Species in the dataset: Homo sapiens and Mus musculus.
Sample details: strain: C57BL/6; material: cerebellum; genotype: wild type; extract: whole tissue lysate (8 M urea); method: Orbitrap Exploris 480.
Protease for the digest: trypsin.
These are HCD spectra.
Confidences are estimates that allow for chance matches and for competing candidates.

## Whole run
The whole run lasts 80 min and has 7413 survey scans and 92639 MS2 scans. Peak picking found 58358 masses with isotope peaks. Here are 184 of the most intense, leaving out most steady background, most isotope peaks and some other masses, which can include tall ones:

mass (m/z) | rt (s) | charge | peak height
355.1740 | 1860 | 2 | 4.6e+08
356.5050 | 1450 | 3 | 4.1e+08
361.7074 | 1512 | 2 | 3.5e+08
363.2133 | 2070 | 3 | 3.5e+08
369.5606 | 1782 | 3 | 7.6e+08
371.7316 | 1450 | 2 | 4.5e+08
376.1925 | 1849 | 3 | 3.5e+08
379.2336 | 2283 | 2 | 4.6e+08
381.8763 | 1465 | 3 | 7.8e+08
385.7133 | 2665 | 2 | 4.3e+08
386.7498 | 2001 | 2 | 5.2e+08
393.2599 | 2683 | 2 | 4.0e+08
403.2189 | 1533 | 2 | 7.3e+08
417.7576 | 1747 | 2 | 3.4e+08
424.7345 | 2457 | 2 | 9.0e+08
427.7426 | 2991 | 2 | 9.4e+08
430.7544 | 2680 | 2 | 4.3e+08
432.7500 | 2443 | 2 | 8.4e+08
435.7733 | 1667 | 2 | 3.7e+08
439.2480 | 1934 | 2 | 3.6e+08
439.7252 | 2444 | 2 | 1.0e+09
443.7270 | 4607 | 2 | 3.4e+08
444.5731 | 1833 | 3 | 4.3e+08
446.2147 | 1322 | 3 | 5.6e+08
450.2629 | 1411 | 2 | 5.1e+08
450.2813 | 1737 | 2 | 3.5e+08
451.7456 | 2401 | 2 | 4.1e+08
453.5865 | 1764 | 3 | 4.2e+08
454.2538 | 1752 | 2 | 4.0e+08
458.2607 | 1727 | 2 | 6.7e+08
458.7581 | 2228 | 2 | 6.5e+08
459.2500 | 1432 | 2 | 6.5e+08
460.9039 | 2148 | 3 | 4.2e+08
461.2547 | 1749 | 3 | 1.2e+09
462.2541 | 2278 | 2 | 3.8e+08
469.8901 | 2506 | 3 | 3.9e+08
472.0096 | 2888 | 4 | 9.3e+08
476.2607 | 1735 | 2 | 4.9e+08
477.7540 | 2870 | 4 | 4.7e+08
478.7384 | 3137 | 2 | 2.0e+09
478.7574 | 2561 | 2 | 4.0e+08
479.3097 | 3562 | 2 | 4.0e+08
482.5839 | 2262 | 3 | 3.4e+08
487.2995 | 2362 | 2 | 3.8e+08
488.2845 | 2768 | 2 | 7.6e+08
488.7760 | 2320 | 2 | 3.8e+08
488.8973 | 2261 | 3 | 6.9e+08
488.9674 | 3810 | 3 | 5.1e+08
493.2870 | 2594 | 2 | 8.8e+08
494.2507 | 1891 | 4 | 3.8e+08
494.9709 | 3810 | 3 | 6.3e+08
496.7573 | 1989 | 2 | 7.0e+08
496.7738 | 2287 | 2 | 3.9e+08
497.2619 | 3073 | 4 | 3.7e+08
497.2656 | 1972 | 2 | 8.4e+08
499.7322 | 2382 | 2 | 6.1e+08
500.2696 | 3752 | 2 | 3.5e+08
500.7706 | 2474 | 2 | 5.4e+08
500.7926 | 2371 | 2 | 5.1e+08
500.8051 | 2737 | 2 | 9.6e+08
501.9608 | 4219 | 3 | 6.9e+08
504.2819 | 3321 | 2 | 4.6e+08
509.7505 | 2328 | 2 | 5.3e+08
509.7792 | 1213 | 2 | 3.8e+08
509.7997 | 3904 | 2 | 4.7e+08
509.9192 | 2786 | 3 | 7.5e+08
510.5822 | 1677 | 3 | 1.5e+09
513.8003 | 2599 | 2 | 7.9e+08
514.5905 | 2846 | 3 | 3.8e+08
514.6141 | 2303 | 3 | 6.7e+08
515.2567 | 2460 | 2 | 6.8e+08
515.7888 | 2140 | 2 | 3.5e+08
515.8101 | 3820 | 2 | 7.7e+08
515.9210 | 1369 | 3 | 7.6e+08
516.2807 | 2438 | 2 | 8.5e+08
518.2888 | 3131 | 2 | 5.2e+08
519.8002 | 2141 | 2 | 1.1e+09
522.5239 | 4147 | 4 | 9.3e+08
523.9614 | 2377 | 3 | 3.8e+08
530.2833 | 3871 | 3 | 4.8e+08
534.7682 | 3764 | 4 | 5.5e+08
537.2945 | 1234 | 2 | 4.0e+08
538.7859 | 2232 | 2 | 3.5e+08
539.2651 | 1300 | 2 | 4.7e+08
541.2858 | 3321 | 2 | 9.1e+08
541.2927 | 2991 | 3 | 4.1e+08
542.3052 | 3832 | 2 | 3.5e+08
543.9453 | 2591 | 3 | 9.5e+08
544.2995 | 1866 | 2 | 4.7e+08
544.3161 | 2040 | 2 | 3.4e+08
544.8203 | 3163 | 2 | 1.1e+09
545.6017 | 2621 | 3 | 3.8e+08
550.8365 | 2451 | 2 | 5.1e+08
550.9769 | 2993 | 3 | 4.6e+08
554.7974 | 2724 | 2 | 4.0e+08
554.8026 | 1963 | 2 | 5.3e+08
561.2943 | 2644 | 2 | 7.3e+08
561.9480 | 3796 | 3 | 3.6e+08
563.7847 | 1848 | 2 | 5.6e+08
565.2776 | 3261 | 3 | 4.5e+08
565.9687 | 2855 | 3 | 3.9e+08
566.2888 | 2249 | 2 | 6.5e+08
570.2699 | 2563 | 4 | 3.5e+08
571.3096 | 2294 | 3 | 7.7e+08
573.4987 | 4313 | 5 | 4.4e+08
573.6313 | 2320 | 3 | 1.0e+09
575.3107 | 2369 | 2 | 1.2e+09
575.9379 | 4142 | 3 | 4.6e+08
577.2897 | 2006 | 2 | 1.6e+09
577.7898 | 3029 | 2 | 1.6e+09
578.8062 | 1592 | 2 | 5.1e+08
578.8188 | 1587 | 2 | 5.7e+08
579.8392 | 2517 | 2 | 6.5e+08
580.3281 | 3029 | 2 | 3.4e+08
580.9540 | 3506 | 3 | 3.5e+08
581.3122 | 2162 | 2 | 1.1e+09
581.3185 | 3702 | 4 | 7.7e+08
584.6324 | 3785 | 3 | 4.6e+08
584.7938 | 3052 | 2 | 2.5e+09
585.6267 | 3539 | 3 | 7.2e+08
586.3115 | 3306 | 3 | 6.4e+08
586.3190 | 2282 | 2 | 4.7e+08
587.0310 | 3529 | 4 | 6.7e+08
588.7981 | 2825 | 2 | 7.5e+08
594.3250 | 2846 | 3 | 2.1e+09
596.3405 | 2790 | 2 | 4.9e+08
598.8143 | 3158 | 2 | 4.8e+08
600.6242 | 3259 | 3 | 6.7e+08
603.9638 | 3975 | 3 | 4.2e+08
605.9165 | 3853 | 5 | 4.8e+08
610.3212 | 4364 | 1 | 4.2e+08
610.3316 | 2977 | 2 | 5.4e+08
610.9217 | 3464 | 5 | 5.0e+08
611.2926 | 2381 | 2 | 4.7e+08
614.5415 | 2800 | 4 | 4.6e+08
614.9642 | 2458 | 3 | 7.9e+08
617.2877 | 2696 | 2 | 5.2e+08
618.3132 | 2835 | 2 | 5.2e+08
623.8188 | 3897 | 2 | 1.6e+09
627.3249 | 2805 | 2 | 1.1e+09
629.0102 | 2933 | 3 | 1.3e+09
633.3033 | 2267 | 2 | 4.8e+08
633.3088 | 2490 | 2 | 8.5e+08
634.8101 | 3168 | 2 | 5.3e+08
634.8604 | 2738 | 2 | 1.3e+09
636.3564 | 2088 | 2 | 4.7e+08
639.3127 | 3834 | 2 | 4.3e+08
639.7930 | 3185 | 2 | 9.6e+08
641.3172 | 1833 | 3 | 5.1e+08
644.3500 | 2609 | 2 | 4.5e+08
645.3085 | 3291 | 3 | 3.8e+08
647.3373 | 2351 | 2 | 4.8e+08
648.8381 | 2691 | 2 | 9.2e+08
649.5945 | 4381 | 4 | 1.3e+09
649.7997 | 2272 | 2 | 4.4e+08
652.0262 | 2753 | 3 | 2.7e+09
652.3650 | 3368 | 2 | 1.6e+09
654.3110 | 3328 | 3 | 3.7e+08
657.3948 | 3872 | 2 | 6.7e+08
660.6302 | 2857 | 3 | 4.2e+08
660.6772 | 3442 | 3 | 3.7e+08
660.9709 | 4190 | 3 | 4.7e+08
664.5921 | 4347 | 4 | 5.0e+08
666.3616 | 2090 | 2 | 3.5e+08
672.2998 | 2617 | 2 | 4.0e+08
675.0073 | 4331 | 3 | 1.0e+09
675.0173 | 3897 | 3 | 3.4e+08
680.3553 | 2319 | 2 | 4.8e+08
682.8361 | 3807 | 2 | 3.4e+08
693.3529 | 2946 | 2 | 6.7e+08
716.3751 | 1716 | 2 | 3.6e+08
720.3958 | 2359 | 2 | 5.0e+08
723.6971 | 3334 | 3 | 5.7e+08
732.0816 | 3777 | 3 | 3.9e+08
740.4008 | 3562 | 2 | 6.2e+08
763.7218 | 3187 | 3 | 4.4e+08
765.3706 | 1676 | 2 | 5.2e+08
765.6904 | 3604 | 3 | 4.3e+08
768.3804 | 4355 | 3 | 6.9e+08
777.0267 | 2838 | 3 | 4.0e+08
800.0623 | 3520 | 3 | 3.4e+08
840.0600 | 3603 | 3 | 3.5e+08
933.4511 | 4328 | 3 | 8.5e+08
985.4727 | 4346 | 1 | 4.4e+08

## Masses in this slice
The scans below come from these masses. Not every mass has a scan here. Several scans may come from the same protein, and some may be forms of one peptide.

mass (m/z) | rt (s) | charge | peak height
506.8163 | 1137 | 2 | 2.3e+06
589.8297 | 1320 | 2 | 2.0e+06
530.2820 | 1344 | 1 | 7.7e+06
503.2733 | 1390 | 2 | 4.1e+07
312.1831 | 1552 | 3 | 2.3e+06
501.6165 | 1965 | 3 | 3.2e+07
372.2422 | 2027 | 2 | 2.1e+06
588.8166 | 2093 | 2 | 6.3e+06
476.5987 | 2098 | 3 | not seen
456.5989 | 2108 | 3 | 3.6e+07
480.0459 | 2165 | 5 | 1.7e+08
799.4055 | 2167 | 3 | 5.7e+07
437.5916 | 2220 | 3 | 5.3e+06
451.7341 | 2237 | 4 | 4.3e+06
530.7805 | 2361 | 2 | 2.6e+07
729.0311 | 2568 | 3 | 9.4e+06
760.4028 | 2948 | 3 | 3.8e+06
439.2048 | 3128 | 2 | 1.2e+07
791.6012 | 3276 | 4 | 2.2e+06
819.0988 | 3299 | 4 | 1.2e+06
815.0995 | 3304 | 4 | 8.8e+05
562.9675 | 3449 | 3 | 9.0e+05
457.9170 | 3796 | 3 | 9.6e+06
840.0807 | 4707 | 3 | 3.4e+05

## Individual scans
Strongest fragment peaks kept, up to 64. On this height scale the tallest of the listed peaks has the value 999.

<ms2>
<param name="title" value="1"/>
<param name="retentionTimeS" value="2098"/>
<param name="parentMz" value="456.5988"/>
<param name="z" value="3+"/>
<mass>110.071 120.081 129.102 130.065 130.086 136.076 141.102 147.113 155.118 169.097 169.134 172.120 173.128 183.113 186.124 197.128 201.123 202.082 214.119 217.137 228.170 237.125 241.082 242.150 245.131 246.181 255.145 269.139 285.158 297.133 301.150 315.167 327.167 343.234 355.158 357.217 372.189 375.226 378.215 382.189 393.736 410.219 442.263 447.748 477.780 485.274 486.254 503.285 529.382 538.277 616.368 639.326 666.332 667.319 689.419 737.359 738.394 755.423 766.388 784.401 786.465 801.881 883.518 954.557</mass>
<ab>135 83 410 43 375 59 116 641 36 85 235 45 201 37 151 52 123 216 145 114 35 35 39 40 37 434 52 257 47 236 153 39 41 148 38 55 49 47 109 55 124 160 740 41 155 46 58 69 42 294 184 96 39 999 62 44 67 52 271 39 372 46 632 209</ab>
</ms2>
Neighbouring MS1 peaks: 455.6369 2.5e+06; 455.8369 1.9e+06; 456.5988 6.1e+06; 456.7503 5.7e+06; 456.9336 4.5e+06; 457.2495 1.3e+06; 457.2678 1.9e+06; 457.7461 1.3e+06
Interpretation: LSNVAPPC[Carbamidomethyl]ILRK, 99%
Protein: Microtubule-associated protein RP/EB family member 3 (Mapre3, Q6PER3)
Fragment matches:
129.102 → y1-H2O
130.086 → y1-NH3
147.113 → y1
173.128 → a2
183.113 → b2-H2O
201.123 → b2
285.158 → int(NVA)
301.150 → int(SNV)
315.167 → b3
372.189 → int(SNVA)
393.736 → y6^2
442.263 → y7^2
477.780 → y8^2
485.274 → b5
529.382 → y4
689.419 → y5
786.465 → y6
883.518 → y7
954.557 → y8

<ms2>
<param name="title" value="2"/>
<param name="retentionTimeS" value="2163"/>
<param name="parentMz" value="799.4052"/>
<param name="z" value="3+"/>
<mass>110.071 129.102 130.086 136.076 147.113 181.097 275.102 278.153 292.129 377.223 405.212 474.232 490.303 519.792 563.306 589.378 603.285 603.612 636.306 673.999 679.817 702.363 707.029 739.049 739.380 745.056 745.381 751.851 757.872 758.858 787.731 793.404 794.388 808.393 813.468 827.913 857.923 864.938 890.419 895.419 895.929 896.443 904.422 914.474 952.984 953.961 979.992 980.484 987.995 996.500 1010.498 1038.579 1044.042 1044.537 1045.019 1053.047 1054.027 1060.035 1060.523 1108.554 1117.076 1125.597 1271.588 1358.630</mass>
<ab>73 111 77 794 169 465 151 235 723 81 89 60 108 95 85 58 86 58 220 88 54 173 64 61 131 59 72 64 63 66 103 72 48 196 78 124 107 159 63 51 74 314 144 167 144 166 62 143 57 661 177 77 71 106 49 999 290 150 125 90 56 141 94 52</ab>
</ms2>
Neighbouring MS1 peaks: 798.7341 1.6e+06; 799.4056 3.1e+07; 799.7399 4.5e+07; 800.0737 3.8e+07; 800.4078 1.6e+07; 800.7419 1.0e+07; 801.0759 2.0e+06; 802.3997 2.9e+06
Interpretation: YQLSIHEREDSPQSHVLVMK, 99%
Protein: Sodium/potassium-transporting ATPase subunit alpha-2 (Atp1a2, Q6PIE5)
Fragment matches:
110.071 → imm. H
129.102 → y1-H2O
130.086 → y1-NH3
136.076 → imm. Y
147.113 → y1
275.102 → b2-NH3
278.153 → y2
292.129 → b2
377.223 → y3
405.212 → b3
474.232 → b4-H2O
490.303 → y4
519.792 → y9^2
563.306 → y10^2
589.378 → y5
636.306 → b10^2
679.817 → b11^2
702.363 → y18^3
745.056 → y19^3
793.404 → precursor-H2O^3
813.468 → y7
827.913 → y14^2
895.419 → b15-H2O^2
895.929 → b15-H2O^2 13C
896.443 → y15^2
904.422 → b15^2
952.984 → y16^2
953.961 → b16^2
987.995 → y17-NH3^2
996.500 → y17^2
1010.498 → b17^2
1038.579 → y9
1044.042 → y18-H2O^2
1044.537 → y18-NH3^2
1053.047 → y18^2
1060.035 → b18^2
1108.554 → y19-NH3^2
1117.076 → y19^2
1125.597 → y10
1271.588 → b10
1358.630 → b11

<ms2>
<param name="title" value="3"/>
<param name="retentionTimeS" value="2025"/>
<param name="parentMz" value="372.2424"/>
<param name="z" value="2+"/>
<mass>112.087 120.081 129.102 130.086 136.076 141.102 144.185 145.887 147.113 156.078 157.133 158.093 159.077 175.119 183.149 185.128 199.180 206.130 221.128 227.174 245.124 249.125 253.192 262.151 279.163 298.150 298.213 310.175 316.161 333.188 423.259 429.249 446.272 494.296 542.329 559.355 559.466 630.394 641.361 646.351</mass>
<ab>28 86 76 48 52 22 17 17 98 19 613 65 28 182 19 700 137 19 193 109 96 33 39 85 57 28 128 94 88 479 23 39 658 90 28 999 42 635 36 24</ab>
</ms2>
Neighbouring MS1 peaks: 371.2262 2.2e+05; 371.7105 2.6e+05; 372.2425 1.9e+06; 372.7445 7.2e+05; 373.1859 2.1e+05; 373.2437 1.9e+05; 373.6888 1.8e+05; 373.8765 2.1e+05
Interpretation: LALLASR, 99%
Protein: Sphingosine-1-phosphate phosphatase 1 (Sgpp1, Q9JI99)
Fragment matches:
112.087 → imm. R-NH3
157.133 → a2
158.093 → y1-NH3
159.077 → int(AS)
175.119 → y1
185.128 → b2
199.180 → int(LL-CO)
227.174 → int(LL)
245.124 → y2-NH3
262.151 → y2
298.213 → b3
316.161 → y3-NH3
333.188 → y3
429.249 → y4-NH3
446.272 → y4
542.329 → y5-NH3
559.355 → y5
630.394 → y6

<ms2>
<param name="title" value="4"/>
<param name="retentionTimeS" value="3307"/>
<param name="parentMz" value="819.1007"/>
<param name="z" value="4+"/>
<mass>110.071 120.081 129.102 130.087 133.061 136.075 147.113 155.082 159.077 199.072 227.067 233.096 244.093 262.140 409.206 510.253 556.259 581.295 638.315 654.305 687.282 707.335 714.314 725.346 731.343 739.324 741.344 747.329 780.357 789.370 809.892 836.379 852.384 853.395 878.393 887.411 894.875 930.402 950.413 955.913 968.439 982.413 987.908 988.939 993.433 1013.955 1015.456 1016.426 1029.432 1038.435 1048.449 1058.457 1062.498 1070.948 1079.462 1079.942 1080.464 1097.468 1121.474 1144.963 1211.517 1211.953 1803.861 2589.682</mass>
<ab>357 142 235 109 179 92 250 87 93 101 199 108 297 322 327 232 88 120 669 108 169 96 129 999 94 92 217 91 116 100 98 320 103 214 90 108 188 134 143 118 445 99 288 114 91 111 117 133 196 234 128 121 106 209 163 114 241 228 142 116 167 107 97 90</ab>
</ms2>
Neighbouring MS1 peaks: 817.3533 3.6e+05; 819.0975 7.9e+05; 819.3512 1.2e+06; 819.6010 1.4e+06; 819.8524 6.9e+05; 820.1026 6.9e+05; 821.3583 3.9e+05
Interpretation: MTVAH[Oxidation]MW[Dioxidation]FDNQIHEADTTEDQSGATFDK, 50%; MTVAHM[Oxidation]W[Dioxidation]FDNQIHEADTTEDQSGATFDK, 20%; M[Oxidation]TVAHMW[Dioxidation]FDNQIHEADTTEDQSGATFDK, 10%
Protein: Sodium/potassium-transporting ATPase subunit alpha-2 (Atp1a2, Q6PIE5), if the peptide is right
Fragment matches, assuming the first:
110.071 → imm. H
120.081 → imm. F
129.102 → y1-H2O
130.087 → y1-NH3
147.113 → y1
233.096 → b2
244.093 → int(DQ)
262.140 → y2
409.206 → y3
510.253 → y4
556.259 → b5
581.295 → y5
638.315 → y6
687.282 → b6
707.335 → y7-H2O
725.346 → y7
836.379 → y8-NH3
853.395 → y8
894.875 → b14^2
930.402 → b15^2
950.413 → y9-H2O
968.439 → y9
987.908 → b16^2
1029.432 → b17-H2O^2
1038.435 → b17^2
1079.462 → y10-H2O
1079.942 → b18-H2O^2
1080.464 → y10-NH3
1097.468 → y10
1144.963 → b19-NH3^2

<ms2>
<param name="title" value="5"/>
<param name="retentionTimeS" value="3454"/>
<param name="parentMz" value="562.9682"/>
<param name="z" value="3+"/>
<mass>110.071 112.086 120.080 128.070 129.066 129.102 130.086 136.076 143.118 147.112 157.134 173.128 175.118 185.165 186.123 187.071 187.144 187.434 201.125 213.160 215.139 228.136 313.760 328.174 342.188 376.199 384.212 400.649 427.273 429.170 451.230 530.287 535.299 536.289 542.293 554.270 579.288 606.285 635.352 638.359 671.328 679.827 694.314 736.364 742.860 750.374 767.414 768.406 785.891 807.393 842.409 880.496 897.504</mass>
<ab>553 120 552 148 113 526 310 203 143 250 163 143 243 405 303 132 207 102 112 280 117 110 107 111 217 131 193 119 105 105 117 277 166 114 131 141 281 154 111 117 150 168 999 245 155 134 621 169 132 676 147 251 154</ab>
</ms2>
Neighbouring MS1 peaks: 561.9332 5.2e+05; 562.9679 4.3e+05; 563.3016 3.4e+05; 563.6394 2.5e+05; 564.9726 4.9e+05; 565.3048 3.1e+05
Interpretation: ANRLPTNLLDQFER, 99%
Protein: Disks large-associated protein 1 (Dlgap1, Q9D415)
Fragment matches:
112.086 → imm. R-NH3
120.080 → imm. F
175.118 → y1
228.136 → b4^2
342.188 → b3
384.212 → b7^2
451.230 → y3
535.299 → b5-NH3
579.288 → y4
694.314 → y5
767.414 → b7
807.393 → y6
880.496 → b8

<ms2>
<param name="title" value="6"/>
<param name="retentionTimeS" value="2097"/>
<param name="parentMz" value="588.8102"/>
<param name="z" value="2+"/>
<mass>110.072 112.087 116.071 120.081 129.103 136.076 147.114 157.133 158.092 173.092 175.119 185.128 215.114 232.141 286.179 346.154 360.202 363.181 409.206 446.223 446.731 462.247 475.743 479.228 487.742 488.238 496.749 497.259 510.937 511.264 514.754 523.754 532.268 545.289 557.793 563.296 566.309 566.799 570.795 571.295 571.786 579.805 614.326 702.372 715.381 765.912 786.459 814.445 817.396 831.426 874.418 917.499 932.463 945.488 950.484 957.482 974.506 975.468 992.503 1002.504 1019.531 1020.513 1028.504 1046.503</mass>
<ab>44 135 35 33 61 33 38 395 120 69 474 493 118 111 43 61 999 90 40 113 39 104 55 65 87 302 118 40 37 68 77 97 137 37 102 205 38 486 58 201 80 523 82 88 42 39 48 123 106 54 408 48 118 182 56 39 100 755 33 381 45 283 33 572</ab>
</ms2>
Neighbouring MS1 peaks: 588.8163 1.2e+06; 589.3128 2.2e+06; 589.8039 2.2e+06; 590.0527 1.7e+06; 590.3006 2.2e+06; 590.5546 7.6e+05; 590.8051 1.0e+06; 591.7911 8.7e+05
Interpretation: IATGDRTVMGR, 99%
Protein: Sodium/potassium-transporting ATPase subunit alpha-2 (Atp1a2, Q6PIE5)
Fragment matches:
112.087 → imm. R-NH3
157.133 → a2
158.092 → y1-NH3
173.092 → int(AT)
175.119 → y1
185.128 → b2
215.114 → y2-NH3
232.141 → y2
286.179 → b3
346.154 → y3-NH3
360.202 → y6^2
363.181 → y3
409.206 → y7-NH3^2
446.223 → y8^2
462.247 → y4
487.742 → y9-H2O^2
488.238 → y9-NH3^2
496.749 → y9^2
523.754 → y10-NH3^2
532.268 → y10^2
545.289 → y5-H2O
563.296 → y5
579.805 → precursor-H2O^2
614.326 → b6
702.372 → y6-NH3
715.381 → b7
814.445 → b8
817.396 → y7-NH3
874.418 → y8-NH3
945.488 → b9
974.506 → a10
975.468 → y9-NH3
992.503 → y9
1002.504 → b10
1046.503 → y10-NH3

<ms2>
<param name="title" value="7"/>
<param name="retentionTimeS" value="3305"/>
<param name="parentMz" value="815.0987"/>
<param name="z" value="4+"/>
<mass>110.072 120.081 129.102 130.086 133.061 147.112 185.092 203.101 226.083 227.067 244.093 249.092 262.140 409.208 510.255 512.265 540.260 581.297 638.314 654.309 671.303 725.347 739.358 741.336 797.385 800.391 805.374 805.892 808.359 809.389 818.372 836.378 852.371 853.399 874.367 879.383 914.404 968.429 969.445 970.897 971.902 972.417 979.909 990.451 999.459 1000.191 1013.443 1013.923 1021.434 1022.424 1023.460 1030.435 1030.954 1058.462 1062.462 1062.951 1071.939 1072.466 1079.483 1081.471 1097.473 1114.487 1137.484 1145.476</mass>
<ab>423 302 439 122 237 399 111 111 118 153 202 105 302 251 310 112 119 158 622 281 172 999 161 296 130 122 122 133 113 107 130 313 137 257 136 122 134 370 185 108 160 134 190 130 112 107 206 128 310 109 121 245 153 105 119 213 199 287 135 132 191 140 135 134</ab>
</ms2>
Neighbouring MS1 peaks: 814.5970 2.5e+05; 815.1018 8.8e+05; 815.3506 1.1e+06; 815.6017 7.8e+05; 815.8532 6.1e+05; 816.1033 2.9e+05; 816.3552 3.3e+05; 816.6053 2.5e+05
Interpretation: MTVAHMW[Dioxidation]FDNQIHEADTTEDQSGATFDK, 75%
Protein: Sodium/potassium-transporting ATPase subunit alpha-2 (Atp1a2, Q6PIE5), if the peptide is right
Fragment matches:
110.072 → imm. H
120.081 → imm. F
129.102 → y1-H2O
130.086 → y1-NH3
147.112 → y1
185.092 → int(TT-H2O)
203.101 → int(TT)
244.093 → int(DQ)
262.140 → y2
409.208 → y3
510.255 → y4
512.265 → a5
540.260 → b5
581.297 → y5
638.314 → y6
671.303 → b6
725.347 → y7
836.378 → y8-NH3
853.399 → y8
968.429 → y9
970.897 → b16-H2O^2
979.909 → b16^2
1021.434 → b17-H2O^2
1030.435 → b17^2
1097.473 → y10
1145.476 → b19^2

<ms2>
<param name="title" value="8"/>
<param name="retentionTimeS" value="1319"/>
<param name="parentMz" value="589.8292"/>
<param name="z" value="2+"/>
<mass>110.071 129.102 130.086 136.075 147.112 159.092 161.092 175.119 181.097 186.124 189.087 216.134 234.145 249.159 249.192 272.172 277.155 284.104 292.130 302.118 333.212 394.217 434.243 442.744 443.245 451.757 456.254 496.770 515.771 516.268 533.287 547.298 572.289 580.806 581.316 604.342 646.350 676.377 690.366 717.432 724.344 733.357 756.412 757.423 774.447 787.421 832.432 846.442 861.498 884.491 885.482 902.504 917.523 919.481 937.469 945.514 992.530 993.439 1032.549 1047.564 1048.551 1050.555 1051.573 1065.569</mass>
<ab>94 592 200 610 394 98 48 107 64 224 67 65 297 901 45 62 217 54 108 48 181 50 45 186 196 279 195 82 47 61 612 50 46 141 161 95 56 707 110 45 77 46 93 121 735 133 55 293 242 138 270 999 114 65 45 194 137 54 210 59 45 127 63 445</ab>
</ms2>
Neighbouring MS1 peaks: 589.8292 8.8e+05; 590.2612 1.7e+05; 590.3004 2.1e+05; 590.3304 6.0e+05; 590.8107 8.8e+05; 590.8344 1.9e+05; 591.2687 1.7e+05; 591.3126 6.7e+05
Interpretation: IYQGIRDVSK, 99%
Protein: Serine hydrolase BPHL (Bphl, Q8R164)
Fragment matches:
129.102 → y1-H2O
130.086 → y1-NH3
136.075 → imm. Y
147.112 → y1
216.134 → y2-H2O
234.145 → y2
249.159 → a2
277.155 → b2
292.130 → int(YQ)
333.212 → y3
443.245 → y8-NH3^2
451.757 → y8^2
533.287 → y9^2
581.316 → precursor-NH3^2
604.342 → y5
717.432 → y6
757.423 → y7-NH3
774.447 → y7
846.442 → b7
884.491 → y8-H2O
885.482 → y8-NH3
902.504 → y8
917.523 → a8
945.514 → b8
1032.549 → b9
1047.564 → y9-H2O
1048.551 → y9-NH3
1065.569 → y9

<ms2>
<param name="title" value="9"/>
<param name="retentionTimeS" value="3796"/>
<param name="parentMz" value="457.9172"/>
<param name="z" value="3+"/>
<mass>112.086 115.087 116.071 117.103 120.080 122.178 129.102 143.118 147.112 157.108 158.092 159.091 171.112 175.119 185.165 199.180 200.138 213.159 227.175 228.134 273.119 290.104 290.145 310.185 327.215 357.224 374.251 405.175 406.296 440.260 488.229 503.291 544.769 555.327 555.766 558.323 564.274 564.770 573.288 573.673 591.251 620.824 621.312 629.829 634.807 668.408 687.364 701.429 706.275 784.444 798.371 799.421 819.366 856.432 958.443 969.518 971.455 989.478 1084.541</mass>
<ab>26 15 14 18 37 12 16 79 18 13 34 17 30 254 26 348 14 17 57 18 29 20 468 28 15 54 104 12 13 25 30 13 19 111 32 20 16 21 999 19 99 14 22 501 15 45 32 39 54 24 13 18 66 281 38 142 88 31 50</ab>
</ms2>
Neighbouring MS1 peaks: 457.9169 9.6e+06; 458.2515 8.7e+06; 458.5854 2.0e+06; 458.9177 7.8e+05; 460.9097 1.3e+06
Interpretation: LLGIRLDWDDR, 99%
Protein: Sodium/potassium-transporting ATPase subunit alpha-2 (Atp1a2, Q6PIE5)
Fragment matches:
112.086 → imm. R-NH3
143.118 → int(LG-CO)
157.108 → y1-H2O
158.092 → y1-NH3
159.091 → imm. W
171.112 → int(LG)
175.119 → y1
199.180 → a2
227.175 → b2
273.119 → y2-NH3
290.145 → y2
327.215 → int(GIR)
405.175 → y3
488.229 → y7^2
564.770 → y9-NH3^2
573.288 → y9^2
591.251 → y4
620.824 → y10-H2O^2
621.312 → y10-NH3^2
629.829 → y10^2
706.275 → y5
819.366 → y6
958.443 → y7-NH3

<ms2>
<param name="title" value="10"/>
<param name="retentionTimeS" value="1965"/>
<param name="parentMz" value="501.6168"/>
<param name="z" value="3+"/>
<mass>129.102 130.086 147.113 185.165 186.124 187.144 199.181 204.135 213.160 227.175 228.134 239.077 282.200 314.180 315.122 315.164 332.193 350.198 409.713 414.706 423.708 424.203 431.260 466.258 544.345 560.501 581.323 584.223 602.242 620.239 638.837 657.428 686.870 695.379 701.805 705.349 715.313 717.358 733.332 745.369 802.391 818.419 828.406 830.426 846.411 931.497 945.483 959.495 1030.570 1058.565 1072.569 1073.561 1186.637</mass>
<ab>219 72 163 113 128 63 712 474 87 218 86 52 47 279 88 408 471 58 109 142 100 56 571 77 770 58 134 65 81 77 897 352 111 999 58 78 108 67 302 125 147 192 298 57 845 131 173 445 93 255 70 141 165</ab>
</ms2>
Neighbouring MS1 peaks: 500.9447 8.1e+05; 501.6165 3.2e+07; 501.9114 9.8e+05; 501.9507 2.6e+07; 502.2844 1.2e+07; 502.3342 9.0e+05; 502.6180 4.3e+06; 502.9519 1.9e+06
Interpretation: ILDRC[Carbamidomethyl]STILVQGK, 99%
Protein: Sodium/potassium-transporting ATPase subunit alpha-2 (Atp1a2, Q6PIE5)
Fragment matches:
129.102 → y1-H2O
130.086 → y1-NH3
147.113 → y1
185.165 → int(LV-CO)
186.124 → y2-H2O
199.181 → a2
204.135 → y2
213.160 → int(LV)
227.175 → b2
228.134 → int(VQ)
314.180 → y3-H2O
315.164 → y3-NH3
332.193 → y3
414.706 → b7-H2O^2
423.708 → b7^2
431.260 → y4
544.345 → y5
581.323 → y10^2
638.837 → y11^2
657.428 → y6
686.870 → y12-NH3^2
695.379 → y12^2
745.369 → b6
818.419 → a7
828.406 → b7-H2O
846.411 → b7
931.497 → a8
959.495 → b8
1072.569 → b9

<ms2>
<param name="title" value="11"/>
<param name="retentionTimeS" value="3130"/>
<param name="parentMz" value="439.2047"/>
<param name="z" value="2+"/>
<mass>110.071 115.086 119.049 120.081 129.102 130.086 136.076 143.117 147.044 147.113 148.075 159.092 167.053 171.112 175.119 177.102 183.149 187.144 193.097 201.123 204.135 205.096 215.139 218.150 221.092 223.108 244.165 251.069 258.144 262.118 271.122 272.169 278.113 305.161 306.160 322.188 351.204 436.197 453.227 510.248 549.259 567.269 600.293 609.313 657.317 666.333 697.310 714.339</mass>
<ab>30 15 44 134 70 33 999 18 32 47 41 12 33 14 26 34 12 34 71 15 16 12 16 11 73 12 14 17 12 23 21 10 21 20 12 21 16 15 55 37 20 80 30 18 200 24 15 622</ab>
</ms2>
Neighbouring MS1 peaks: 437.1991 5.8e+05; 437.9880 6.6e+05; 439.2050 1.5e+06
Interpretation: YGGFMRF, 99%
Protein: Proenkephalin-A (Penk, P22005)
Fragment matches:
120.081 → imm. F
136.076 → imm. Y
148.075 → y1-H2O
177.102 → int(GF-CO)
193.097 → a2
205.096 → int(GF)
221.092 → b2
262.118 → int(GGF)
278.113 → b3
305.161 → y2-NH3
322.188 → y2
436.197 → y3-NH3
453.227 → y3
600.293 → y4
657.317 → y5
697.310 → y6-NH3
714.339 → y6

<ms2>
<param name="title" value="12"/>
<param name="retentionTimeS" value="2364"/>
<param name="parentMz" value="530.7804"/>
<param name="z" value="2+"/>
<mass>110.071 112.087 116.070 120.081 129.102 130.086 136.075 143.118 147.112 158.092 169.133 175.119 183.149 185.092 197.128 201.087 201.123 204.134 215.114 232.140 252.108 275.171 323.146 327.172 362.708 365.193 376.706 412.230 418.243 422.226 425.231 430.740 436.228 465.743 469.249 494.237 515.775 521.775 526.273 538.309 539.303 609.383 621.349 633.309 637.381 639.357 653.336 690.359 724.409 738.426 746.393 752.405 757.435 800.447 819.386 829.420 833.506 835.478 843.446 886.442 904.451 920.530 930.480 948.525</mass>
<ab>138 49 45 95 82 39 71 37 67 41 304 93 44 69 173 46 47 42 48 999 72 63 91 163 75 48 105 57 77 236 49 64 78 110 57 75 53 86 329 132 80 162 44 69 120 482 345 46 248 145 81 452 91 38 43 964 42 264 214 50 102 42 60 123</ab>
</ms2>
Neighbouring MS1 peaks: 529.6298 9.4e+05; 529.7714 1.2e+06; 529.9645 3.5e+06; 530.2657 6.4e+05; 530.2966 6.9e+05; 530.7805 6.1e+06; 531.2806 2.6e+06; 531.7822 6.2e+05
Interpretation: [Acetyl]-ASPLRFDGR, 98%
Protein: Peroxisomal multifunctional enzyme type 2 (Hsd17b4, P51660)
Fragment matches:
112.087 → imm. R-NH3
120.081 → imm. F
158.092 → y1-NH3
175.119 → y1
201.087 → b2
215.114 → y2-NH3
232.140 → y2
422.226 → y7-NH3^2
430.740 → y7^2
465.743 → y8-NH3^2
494.237 → y4
521.775 → precursor-H2O^2
633.309 → y5-NH3
746.393 → y6-NH3
829.420 → b7
843.446 → y7-NH3
886.442 → b8
930.480 → y8-NH3

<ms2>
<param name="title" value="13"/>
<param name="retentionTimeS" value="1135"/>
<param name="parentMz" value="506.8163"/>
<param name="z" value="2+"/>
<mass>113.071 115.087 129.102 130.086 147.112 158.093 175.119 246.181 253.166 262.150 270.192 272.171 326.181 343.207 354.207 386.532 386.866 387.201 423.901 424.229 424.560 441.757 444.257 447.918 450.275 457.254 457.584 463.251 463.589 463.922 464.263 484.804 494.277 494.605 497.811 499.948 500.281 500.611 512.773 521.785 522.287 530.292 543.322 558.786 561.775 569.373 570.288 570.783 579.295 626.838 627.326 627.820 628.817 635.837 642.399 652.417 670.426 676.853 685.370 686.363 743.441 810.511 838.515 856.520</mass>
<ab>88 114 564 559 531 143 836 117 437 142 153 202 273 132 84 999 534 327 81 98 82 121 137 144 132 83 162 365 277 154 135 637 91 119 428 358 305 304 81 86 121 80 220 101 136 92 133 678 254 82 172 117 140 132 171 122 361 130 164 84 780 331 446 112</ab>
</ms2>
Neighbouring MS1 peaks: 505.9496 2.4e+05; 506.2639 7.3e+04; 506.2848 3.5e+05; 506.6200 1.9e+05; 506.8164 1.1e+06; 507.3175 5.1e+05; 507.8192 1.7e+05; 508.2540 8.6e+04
Interpretation: LRTVVTPAR, 99%
Protein: Acyl-protein thioesterase 2 (Lypla2, Q9WTL7)
Fragment matches:
158.093 → y1-NH3
175.119 → y1
253.166 → b2-NH3
270.192 → b2
272.171 → y5^2
326.181 → y3-NH3
343.207 → y3
441.757 → y8-NH3^2
444.257 → y4
450.275 → y8^2
497.811 → precursor-H2O^2
543.322 → y5
569.373 → b5
642.399 → y6
652.417 → b6-H2O
670.426 → b6
743.441 → y7
838.515 → b8

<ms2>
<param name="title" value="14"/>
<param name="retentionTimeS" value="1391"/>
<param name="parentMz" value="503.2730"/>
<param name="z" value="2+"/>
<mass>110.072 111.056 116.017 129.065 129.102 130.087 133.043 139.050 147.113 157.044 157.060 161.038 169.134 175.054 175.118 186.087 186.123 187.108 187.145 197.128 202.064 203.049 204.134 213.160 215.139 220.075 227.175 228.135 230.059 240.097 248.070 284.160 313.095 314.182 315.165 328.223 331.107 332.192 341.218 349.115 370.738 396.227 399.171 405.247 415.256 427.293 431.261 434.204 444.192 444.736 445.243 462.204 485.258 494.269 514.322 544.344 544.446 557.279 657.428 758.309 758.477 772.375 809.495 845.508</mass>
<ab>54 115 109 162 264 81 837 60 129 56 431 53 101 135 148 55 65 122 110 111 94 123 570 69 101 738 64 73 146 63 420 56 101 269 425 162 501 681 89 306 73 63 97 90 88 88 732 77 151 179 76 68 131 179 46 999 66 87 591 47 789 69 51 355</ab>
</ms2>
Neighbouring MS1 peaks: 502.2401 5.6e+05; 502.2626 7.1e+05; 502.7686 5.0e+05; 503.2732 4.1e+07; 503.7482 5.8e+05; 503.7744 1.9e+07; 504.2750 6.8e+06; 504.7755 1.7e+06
Against scan 10, the neutral mass is about 497.30 Da lighter. Shared peaks include scan 10's y1, y2, y3, y4, y5 and y6. Moved by the same mass: that scan's b6 to 248.070 (b2 here), b7 to 349.115 (b3 here), b8 to 462.204 (b4 here).
Interpretation: C[Carbamidomethyl]STILVQGK, 99%
Protein: Sodium/potassium-transporting ATPase subunit alpha-2 (Atp1a2, Q6PIE5)
Fragment matches:
129.102 → y1-H2O
130.087 → y1-NH3
133.043 → a1
147.113 → y1
186.087 → int(QG)
186.123 → y2-H2O
187.108 → y2-NH3
187.145 → int(TI-CO)
197.128 → int(TI-H2O)
204.134 → y2
213.160 → int(LV)
215.139 → int(TI)
220.075 → a2
227.175 → int(IL)
228.135 → int(VQ)
230.059 → b2-H2O
248.070 → b2
314.182 → y3-H2O
315.165 → y3-NH3
328.223 → int(TIL)
331.107 → b3-H2O
332.192 → y3
341.218 → int(LVQ)
349.115 → b3
370.738 → y7-H2O^2
415.256 → int(STIL)
427.293 → int(TILV)
431.261 → y4
434.204 → a4
444.192 → b4-H2O
462.204 → b4
494.269 → precursor-H2O^2
544.344 → y5
557.279 → b5-H2O
657.428 → y6
758.477 → y7
845.508 → y8

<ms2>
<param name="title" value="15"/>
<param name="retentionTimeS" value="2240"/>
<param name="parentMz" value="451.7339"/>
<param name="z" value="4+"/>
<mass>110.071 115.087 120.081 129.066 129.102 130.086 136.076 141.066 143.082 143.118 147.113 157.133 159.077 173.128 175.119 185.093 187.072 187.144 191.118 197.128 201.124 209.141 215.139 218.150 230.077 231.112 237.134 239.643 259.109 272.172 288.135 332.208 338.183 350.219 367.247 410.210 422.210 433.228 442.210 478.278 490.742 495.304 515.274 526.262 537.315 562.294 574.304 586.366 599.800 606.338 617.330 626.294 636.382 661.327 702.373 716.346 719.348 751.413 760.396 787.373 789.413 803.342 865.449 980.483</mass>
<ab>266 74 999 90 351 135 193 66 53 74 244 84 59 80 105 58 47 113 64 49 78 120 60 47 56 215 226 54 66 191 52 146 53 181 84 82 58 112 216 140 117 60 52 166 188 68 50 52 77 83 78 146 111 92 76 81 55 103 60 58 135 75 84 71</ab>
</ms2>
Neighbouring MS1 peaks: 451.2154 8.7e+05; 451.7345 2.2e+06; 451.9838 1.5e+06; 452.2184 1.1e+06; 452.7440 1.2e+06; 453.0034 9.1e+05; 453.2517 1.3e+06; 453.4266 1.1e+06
Interpretation: HVLQQFADNDVSRFK, 99%
Protein: Peroxisomal multifunctional enzyme type 2 (Hsd17b4, P51660)
Fragment matches:
110.071 → imm. H
120.081 → imm. F
129.102 → y1-H2O
130.086 → y1-NH3
147.113 → y1
159.077 → int(AD-CO)
187.072 → int(AD)
209.141 → a2
230.077 → int(DN)
237.134 → b2
239.643 → b4^2
332.208 → b3-H2O
350.219 → b3
433.228 → y7^2
478.278 → b4
490.742 → y8^2
526.262 → y9^2
537.315 → y4
599.800 → y10^2
606.338 → b5
636.382 → y5
719.348 → y12-NH3^2
751.413 → y6
865.449 → y7
980.483 → y8

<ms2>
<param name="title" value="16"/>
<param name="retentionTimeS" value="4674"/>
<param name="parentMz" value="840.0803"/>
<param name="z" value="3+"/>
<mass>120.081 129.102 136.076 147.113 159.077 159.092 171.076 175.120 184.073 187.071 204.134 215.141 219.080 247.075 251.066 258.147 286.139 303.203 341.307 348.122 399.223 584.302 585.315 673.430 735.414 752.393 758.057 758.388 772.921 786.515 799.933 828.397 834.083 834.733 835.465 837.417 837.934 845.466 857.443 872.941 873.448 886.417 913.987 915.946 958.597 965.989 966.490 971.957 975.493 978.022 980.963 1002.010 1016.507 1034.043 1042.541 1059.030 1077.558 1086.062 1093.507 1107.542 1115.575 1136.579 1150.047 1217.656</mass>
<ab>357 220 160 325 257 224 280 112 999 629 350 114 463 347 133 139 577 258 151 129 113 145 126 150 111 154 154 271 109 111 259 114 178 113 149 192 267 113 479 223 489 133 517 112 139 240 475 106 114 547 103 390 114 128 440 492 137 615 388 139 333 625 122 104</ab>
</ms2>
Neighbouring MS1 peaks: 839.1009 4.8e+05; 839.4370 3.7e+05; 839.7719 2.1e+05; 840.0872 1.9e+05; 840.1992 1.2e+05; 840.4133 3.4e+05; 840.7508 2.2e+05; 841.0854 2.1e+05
Interpretation: DMTSEQLDEILRDHTEIVFAR, 99%
Protein: Sodium/potassium-transporting ATPase subunit alpha-2 (Atp1a2, Q6PIE5)
Fragment matches:
120.081 → imm. F
175.120 → y1
219.080 → a2
247.075 → b2
348.122 → b3
735.414 → y12^2
758.057 → y19^3
758.388 → y19^3 13C
799.933 → y13^2
834.083 → precursor-H2O^3
835.465 → y7
857.443 → y14^2
913.987 → y15^2
978.022 → y16^2
1042.541 → y17^2
1077.558 → y18-NH3^2
1086.062 → y18^2
1136.579 → y19^2

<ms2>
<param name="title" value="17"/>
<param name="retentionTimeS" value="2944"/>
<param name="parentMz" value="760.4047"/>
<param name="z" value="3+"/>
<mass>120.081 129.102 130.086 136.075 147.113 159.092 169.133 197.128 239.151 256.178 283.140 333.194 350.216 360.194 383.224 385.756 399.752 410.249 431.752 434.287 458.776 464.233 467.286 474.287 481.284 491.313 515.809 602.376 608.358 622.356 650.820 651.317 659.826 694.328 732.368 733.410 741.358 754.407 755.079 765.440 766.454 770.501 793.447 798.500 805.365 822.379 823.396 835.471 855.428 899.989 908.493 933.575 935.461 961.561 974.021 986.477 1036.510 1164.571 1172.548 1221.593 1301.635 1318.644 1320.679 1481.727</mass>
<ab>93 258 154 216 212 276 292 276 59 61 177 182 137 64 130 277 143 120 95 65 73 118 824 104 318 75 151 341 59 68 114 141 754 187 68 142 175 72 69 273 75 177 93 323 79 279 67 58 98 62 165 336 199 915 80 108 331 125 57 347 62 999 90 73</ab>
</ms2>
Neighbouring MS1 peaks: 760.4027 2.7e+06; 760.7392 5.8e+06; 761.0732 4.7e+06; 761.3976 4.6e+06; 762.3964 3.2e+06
Interpretation: VRFAKPVYPGQTLQTEMWK, 99%
Protein: Peroxisomal multifunctional enzyme type 2 (Hsd17b4, P51660)
Fragment matches:
120.081 → imm. F
129.102 → y1-H2O
130.086 → y1-NH3
136.075 → imm. Y
147.113 → y1
159.092 → imm. W
169.133 → int(PV-CO)
197.128 → int(PV)
239.151 → b2-NH3
256.178 → b2
283.140 → int(PGQ)
333.194 → y2
350.216 → b6^2
360.194 → int(PVY)
399.752 → b7^2
464.233 → y3
474.287 → b4
481.284 → b8^2
602.376 → b5
622.356 → b11^2
650.820 → y11-H2O^2
651.317 → y11-NH3^2
659.826 → y11^2
694.328 → y5
741.358 → y12^2
754.407 → precursor-H2O^3
770.501 → a7
793.447 → b14^2
798.500 → b7
805.365 → y6-NH3
822.379 → y6
899.989 → b16-NH3^2
908.493 → b16^2
935.461 → y7
961.561 → b8
974.021 → b17^2
1036.510 → y8
1164.571 → y9
1221.593 → y10
1318.644 → y11

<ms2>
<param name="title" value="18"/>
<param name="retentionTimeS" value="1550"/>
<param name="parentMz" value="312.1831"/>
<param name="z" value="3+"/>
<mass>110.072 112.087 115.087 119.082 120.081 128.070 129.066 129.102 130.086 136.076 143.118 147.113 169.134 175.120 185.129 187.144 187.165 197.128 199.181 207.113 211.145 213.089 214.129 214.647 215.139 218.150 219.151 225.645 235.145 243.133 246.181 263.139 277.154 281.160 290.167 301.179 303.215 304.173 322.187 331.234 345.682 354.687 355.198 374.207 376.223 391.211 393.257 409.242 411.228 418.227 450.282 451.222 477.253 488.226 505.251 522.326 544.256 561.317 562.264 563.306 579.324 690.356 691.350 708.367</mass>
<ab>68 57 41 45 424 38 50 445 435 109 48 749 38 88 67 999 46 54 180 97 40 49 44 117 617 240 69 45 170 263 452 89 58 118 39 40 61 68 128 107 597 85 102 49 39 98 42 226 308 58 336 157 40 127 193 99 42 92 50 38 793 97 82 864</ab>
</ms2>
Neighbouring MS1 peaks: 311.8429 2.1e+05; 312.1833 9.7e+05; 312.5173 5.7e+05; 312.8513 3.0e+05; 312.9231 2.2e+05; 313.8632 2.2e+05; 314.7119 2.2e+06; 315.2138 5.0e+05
Interpretation: ILEEFRK, 99%
Protein: N-alpha-acetyltransferase 15, NatA auxiliary subunit (Naa15, Q80UM3)
Fragment matches:
112.087 → imm. R-NH3
120.081 → imm. F
129.102 → y1-H2O
130.086 → y1-NH3
147.113 → y1
199.181 → a2
215.139 → int(LE-CO)
225.645 → y3^2
243.133 → int(LE)
281.160 → y4-H2O^2
290.167 → y4^2
303.215 → y2
345.682 → y5-H2O^2
354.687 → y5^2
411.228 → y6^2
450.282 → y3
561.317 → y4-H2O
562.264 → int(EEFR)
579.324 → y4
690.356 → y5-H2O
708.367 → y5

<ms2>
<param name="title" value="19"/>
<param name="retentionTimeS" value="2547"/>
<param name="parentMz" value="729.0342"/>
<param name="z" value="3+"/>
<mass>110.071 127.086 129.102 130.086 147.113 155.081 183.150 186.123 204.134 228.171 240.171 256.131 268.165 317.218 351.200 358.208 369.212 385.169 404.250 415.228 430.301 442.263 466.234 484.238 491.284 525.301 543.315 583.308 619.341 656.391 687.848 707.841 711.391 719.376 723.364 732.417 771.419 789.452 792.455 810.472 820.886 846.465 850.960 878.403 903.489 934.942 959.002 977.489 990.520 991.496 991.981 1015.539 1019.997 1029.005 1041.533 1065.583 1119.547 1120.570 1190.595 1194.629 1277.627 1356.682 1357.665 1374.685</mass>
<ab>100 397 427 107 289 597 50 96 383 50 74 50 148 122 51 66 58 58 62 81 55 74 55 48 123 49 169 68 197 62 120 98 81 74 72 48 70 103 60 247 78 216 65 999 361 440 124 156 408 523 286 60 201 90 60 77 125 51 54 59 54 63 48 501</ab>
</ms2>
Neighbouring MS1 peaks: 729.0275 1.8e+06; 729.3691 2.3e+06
Interpretation: LMEREERENNLPEDILGK, 90%
Protein: Disks large-associated protein 1 (Dlgap1, Q9D415)
Fragment matches:
129.102 → y1-H2O
130.086 → y1-NH3
147.113 → y1
186.123 → y2-H2O
204.134 → y2
317.218 → y3
430.301 → y4
707.841 → b11^2
723.364 → precursor-NH3^3
771.419 → y7
820.886 → b13^2
878.403 → b14^2
934.942 → b15^2
1019.997 → b17^2
Further peaks fit a co-eluting peptide: GPLTDVKVPSAESGGGLQSSAVK [z=3] - b2 155.081, b3 268.165, b4 369.212, y4 404.250, b5 484.238, y5 491.284, b6 583.308, y6 619.341, b8 810.472, y9 846.465, y10 903.489, y11 990.520, y13 1190.595, b12 1194.629, y14 1277.627, y15 1374.685

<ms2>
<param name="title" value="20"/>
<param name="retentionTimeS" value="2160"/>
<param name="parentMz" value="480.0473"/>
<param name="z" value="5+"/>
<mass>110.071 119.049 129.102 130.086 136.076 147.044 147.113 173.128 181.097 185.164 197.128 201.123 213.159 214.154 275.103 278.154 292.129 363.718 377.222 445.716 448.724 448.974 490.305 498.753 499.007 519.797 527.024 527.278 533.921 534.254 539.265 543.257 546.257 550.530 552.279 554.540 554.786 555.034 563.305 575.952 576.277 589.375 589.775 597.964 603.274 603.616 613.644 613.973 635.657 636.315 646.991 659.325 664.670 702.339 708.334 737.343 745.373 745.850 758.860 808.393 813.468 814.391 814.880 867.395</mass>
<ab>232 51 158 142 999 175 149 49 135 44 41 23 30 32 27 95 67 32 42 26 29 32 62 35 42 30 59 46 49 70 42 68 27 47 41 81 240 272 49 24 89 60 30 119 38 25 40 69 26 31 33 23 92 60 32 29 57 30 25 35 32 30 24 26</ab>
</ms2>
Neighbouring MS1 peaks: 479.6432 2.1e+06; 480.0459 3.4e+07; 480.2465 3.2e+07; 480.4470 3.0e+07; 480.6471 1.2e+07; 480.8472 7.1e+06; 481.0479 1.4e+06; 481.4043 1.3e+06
Same neutral mass as scan 2, at another charge and at about the same time. The peaks in common include scan 2's y1, y2, y3, y4, y5, y7, y9^2 and y10^2.
Interpretation: YQLSIHEREDSPQSHVLVMK, 99%
Protein: Sodium/potassium-transporting ATPase subunit alpha-2 (Atp1a2, Q6PIE5)
Fragment matches:
110.071 → imm. H
129.102 → y1-H2O
130.086 → y1-NH3
136.076 → imm. Y
147.113 → y1
173.128 → int(LS-CO)
185.164 → int(VL-CO)
201.123 → int(LS)
213.159 → int(VL)
275.103 → b2-NH3
278.154 → y2
292.129 → b2
363.718 → y6^2
377.222 → y3
490.305 → y4
519.797 → y9^2
552.279 → y14^3
563.305 → y10^2
589.375 → y5
597.964 → y15^3
635.657 → y16^3
664.670 → y17^3
813.468 → y7

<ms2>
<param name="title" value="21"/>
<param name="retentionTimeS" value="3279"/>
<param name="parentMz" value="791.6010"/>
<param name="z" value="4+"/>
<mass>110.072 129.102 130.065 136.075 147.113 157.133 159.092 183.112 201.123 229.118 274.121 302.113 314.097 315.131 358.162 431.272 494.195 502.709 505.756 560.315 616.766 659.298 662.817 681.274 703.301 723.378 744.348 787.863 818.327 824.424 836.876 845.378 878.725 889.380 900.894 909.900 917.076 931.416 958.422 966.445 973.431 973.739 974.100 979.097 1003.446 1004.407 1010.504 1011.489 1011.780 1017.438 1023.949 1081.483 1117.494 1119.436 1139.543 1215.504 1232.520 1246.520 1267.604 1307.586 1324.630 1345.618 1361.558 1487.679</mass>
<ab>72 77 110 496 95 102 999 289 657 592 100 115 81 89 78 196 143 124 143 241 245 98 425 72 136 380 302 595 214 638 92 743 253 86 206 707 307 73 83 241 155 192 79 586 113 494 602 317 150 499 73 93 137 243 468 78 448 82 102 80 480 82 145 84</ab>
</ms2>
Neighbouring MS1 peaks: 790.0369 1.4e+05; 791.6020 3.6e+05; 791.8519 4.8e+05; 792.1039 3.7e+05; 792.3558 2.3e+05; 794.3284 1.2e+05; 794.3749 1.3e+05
Interpretation: LDWDDRTTNDLEDSYGQEWTYEQRK, 99%
Protein: Sodium/potassium-transporting ATPase subunit alpha-2 (Atp1a2, Q6PIE5)
Fragment matches:
129.102 → y1-H2O
136.075 → imm. Y
147.113 → y1
159.092 → imm. W
201.123 → a2
229.118 → b2
302.113 → int(DW)
315.131 → int(GQE)
358.162 → int(DLE)
431.272 → y3
505.756 → y7^2
560.315 → y4
616.766 → b10^2
662.817 → y10^2
723.378 → y5
744.348 → y11^2
787.863 → y12^2
824.424 → y6
845.378 → y13^2
878.725 → y21^3
900.894 → y14-H2O^2
909.900 → y14^2
917.076 → y22^3
966.445 → y15^2
979.097 → y23^3
1003.446 → b8
1004.407 → b17-NH3^2
1010.504 → y7
1017.438 → y24^3
1023.949 → y16^2
1117.494 → b9
1139.543 → y8
1232.520 → b10
1267.604 → y9
1307.586 → y10-NH3
1324.630 → y10
1487.679 → y11

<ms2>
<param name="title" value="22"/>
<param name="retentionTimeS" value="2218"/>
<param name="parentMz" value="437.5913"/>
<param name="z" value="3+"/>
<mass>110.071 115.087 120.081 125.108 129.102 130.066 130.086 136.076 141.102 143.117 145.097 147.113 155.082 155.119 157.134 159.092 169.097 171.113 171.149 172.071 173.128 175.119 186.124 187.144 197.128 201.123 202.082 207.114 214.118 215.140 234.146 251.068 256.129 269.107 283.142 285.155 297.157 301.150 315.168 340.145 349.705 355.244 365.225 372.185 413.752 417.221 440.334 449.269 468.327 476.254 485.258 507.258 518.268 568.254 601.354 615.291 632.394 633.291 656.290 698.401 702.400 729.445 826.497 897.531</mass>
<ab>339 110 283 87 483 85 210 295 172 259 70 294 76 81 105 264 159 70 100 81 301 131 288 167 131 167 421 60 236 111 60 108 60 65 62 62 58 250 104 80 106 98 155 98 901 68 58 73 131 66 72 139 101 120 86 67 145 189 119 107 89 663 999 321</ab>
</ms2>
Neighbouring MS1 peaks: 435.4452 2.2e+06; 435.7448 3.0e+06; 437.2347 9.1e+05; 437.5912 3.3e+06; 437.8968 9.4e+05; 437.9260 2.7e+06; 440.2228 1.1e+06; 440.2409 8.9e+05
Relative to scan 1, the neutral mass is about 57.02 Da lighter. Shared peaks include that scan's b2, b3 and y1. Shifted by that mass, divided by the ion's charge: that scan's y5 to 632.394, y6 to 729.445, y6^2 to 365.225, y7 to 826.497, y7^2 to 413.752.
Interpretation: LSNVAPPCILRK, 99%
Protein: Microtubule-associated protein RP/EB family member 3 (Mapre3, Q6PER3)
Fragment matches:
129.102 → y1-H2O
130.086 → y1-NH3
147.113 → y1
173.128 → a2
201.123 → b2
283.142 → int(SNV-H2O)
285.155 → int(NVA)
297.157 → b3-H2O
301.150 → int(SNV)
315.168 → b3
365.225 → y6^2
372.185 → int(SNVA)
413.752 → y7^2
449.269 → y8^2
632.394 → y5
729.445 → y6
826.497 → y7
897.531 → y8

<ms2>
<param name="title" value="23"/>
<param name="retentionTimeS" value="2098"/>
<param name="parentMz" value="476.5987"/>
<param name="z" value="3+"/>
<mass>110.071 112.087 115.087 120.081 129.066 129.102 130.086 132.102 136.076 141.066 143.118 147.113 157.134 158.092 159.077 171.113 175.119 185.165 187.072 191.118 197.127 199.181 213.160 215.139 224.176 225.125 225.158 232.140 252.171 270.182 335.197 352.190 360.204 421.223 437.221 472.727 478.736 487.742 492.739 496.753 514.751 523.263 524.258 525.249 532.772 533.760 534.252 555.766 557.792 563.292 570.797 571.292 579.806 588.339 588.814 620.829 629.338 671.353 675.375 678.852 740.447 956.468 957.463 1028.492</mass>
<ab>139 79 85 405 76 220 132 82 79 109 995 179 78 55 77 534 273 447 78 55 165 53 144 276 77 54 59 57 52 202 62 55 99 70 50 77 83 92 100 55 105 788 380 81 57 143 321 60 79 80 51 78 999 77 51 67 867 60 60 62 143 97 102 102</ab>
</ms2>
Relative to scan 6, this peptide measures about 251.17 Da heavier. The peaks in common include that scan's y1, y2, y5 and y6^2.
Interpretation: GIVIATGD[Dehydrated]RTVMGR, 70%; GIVIAT[Dehydrated]GDRTVMGR, 10%; GIVIATGDRT[Dehydrated]VMGR, 5%
Protein: Sodium/potassium-transporting ATPase subunit alpha-2 (Atp1a2, Q6PIE5)
Fragment matches, assuming the first:
112.087 → imm. R-NH3
141.066 → int(TG-H2O)
143.118 → a2
158.092 → y1-NH3
159.077 → int(TG)
171.113 → b2
175.119 → y1
185.165 → int(IV-CO)
213.160 → int(IV)
232.140 → y2
252.171 → b3-H2O
270.182 → b3
360.204 → y6^2
437.221 → y8^2
478.736 → y9-H2O^2
487.742 → y9^2
514.751 → y10-NH3^2
523.263 → y10^2
563.292 → y5
570.797 → y11-H2O^2
571.292 → y11-NH3^2
579.806 → y11^2
620.829 → y12-NH3^2
629.338 → y12^2
956.468 → y9-H2O
957.463 → y9-NH3
1028.492 → y10-NH3

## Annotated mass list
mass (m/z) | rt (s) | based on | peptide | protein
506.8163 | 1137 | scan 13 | LRTVVTPAR | Lypla2
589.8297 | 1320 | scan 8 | IYQGIRDVSK | Bphl
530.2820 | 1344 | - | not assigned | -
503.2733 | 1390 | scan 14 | C[Carbamidomethyl]STILVQGK | Atp1a2
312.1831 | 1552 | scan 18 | ILEEFRK | Naa15
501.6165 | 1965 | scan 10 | ILDRC[Carbamidomethyl]STILVQGK | Atp1a2
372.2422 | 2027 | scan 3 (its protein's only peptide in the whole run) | LALLASR | Sgpp1 (rests on one peptide)
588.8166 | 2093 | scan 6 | IATGDRTVMGR | Atp1a2
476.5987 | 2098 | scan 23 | GIVIATGD[Dehydrated]RTVMGR (site uncertain) | Atp1a2
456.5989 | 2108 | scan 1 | LSNVAPPC[Carbamidomethyl]ILRK | Mapre3
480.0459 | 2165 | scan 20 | YQLSIHEREDSPQSHVLVMK | Atp1a2
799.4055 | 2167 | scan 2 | YQLSIHEREDSPQSHVLVMK | Atp1a2
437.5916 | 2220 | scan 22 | LSNVAPPCILRK | Mapre3
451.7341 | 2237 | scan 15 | HVLQQFADNDVSRFK | Hsd17b4
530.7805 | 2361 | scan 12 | [Acetyl]-ASPLRFDGR | Hsd17b4
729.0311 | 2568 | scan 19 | LMEREERENNLPEDILGK | Dlgap1
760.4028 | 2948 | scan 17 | VRFAKPVYPGQTLQTEMWK | Hsd17b4
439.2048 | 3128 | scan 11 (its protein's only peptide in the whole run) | YGGFMRF | Penk (rests on one peptide)
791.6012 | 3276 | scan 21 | LDWDDRTTNDLEDSYGQEWTYEQRK | Atp1a2
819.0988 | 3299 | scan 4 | MTVAH[Oxidation]MW[Dioxidation]FDNQIHEADTTEDQSGATFDK (uncertain) | Atp1a2, if the peptide is right
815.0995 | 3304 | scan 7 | MTVAHMW[Dioxidation]FDNQIHEADTTEDQSGATFDK (uncertain) | Atp1a2, if the peptide is right
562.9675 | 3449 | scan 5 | ANRLPTNLLDQFER | Dlgap1
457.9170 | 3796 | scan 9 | LLGIRLDWDDR | Atp1a2
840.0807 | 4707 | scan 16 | DMTSEQLDEILRDHTEIVFAR | Atp1a2

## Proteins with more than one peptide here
- Scans 2, 6, 9, 10, 14, 16, 20, 21 and 23: 8 peptides of Sodium/potassium-transporting ATPase subunit alpha-2 (Atp1a2, Q6PIE5). These scans cover residues 254-267, 486-505, 511-523, 669-689 and 880-909 of its 1020 residues. Scans 4 and 7 may belong here too.
- Scans 5 and 19: 2 peptides of Disks large-associated protein 1 (Dlgap1, Q9D415). These scans cover residues 96-109 and 828-845 of its 992 residues.
- Scans 12, 15 and 17: 3 peptides of Peroxisomal multifunctional enzyme type 2 (Hsd17b4, P51660). These scans cover residues 2-10, 542-556 and 560-578 of its 735 residues.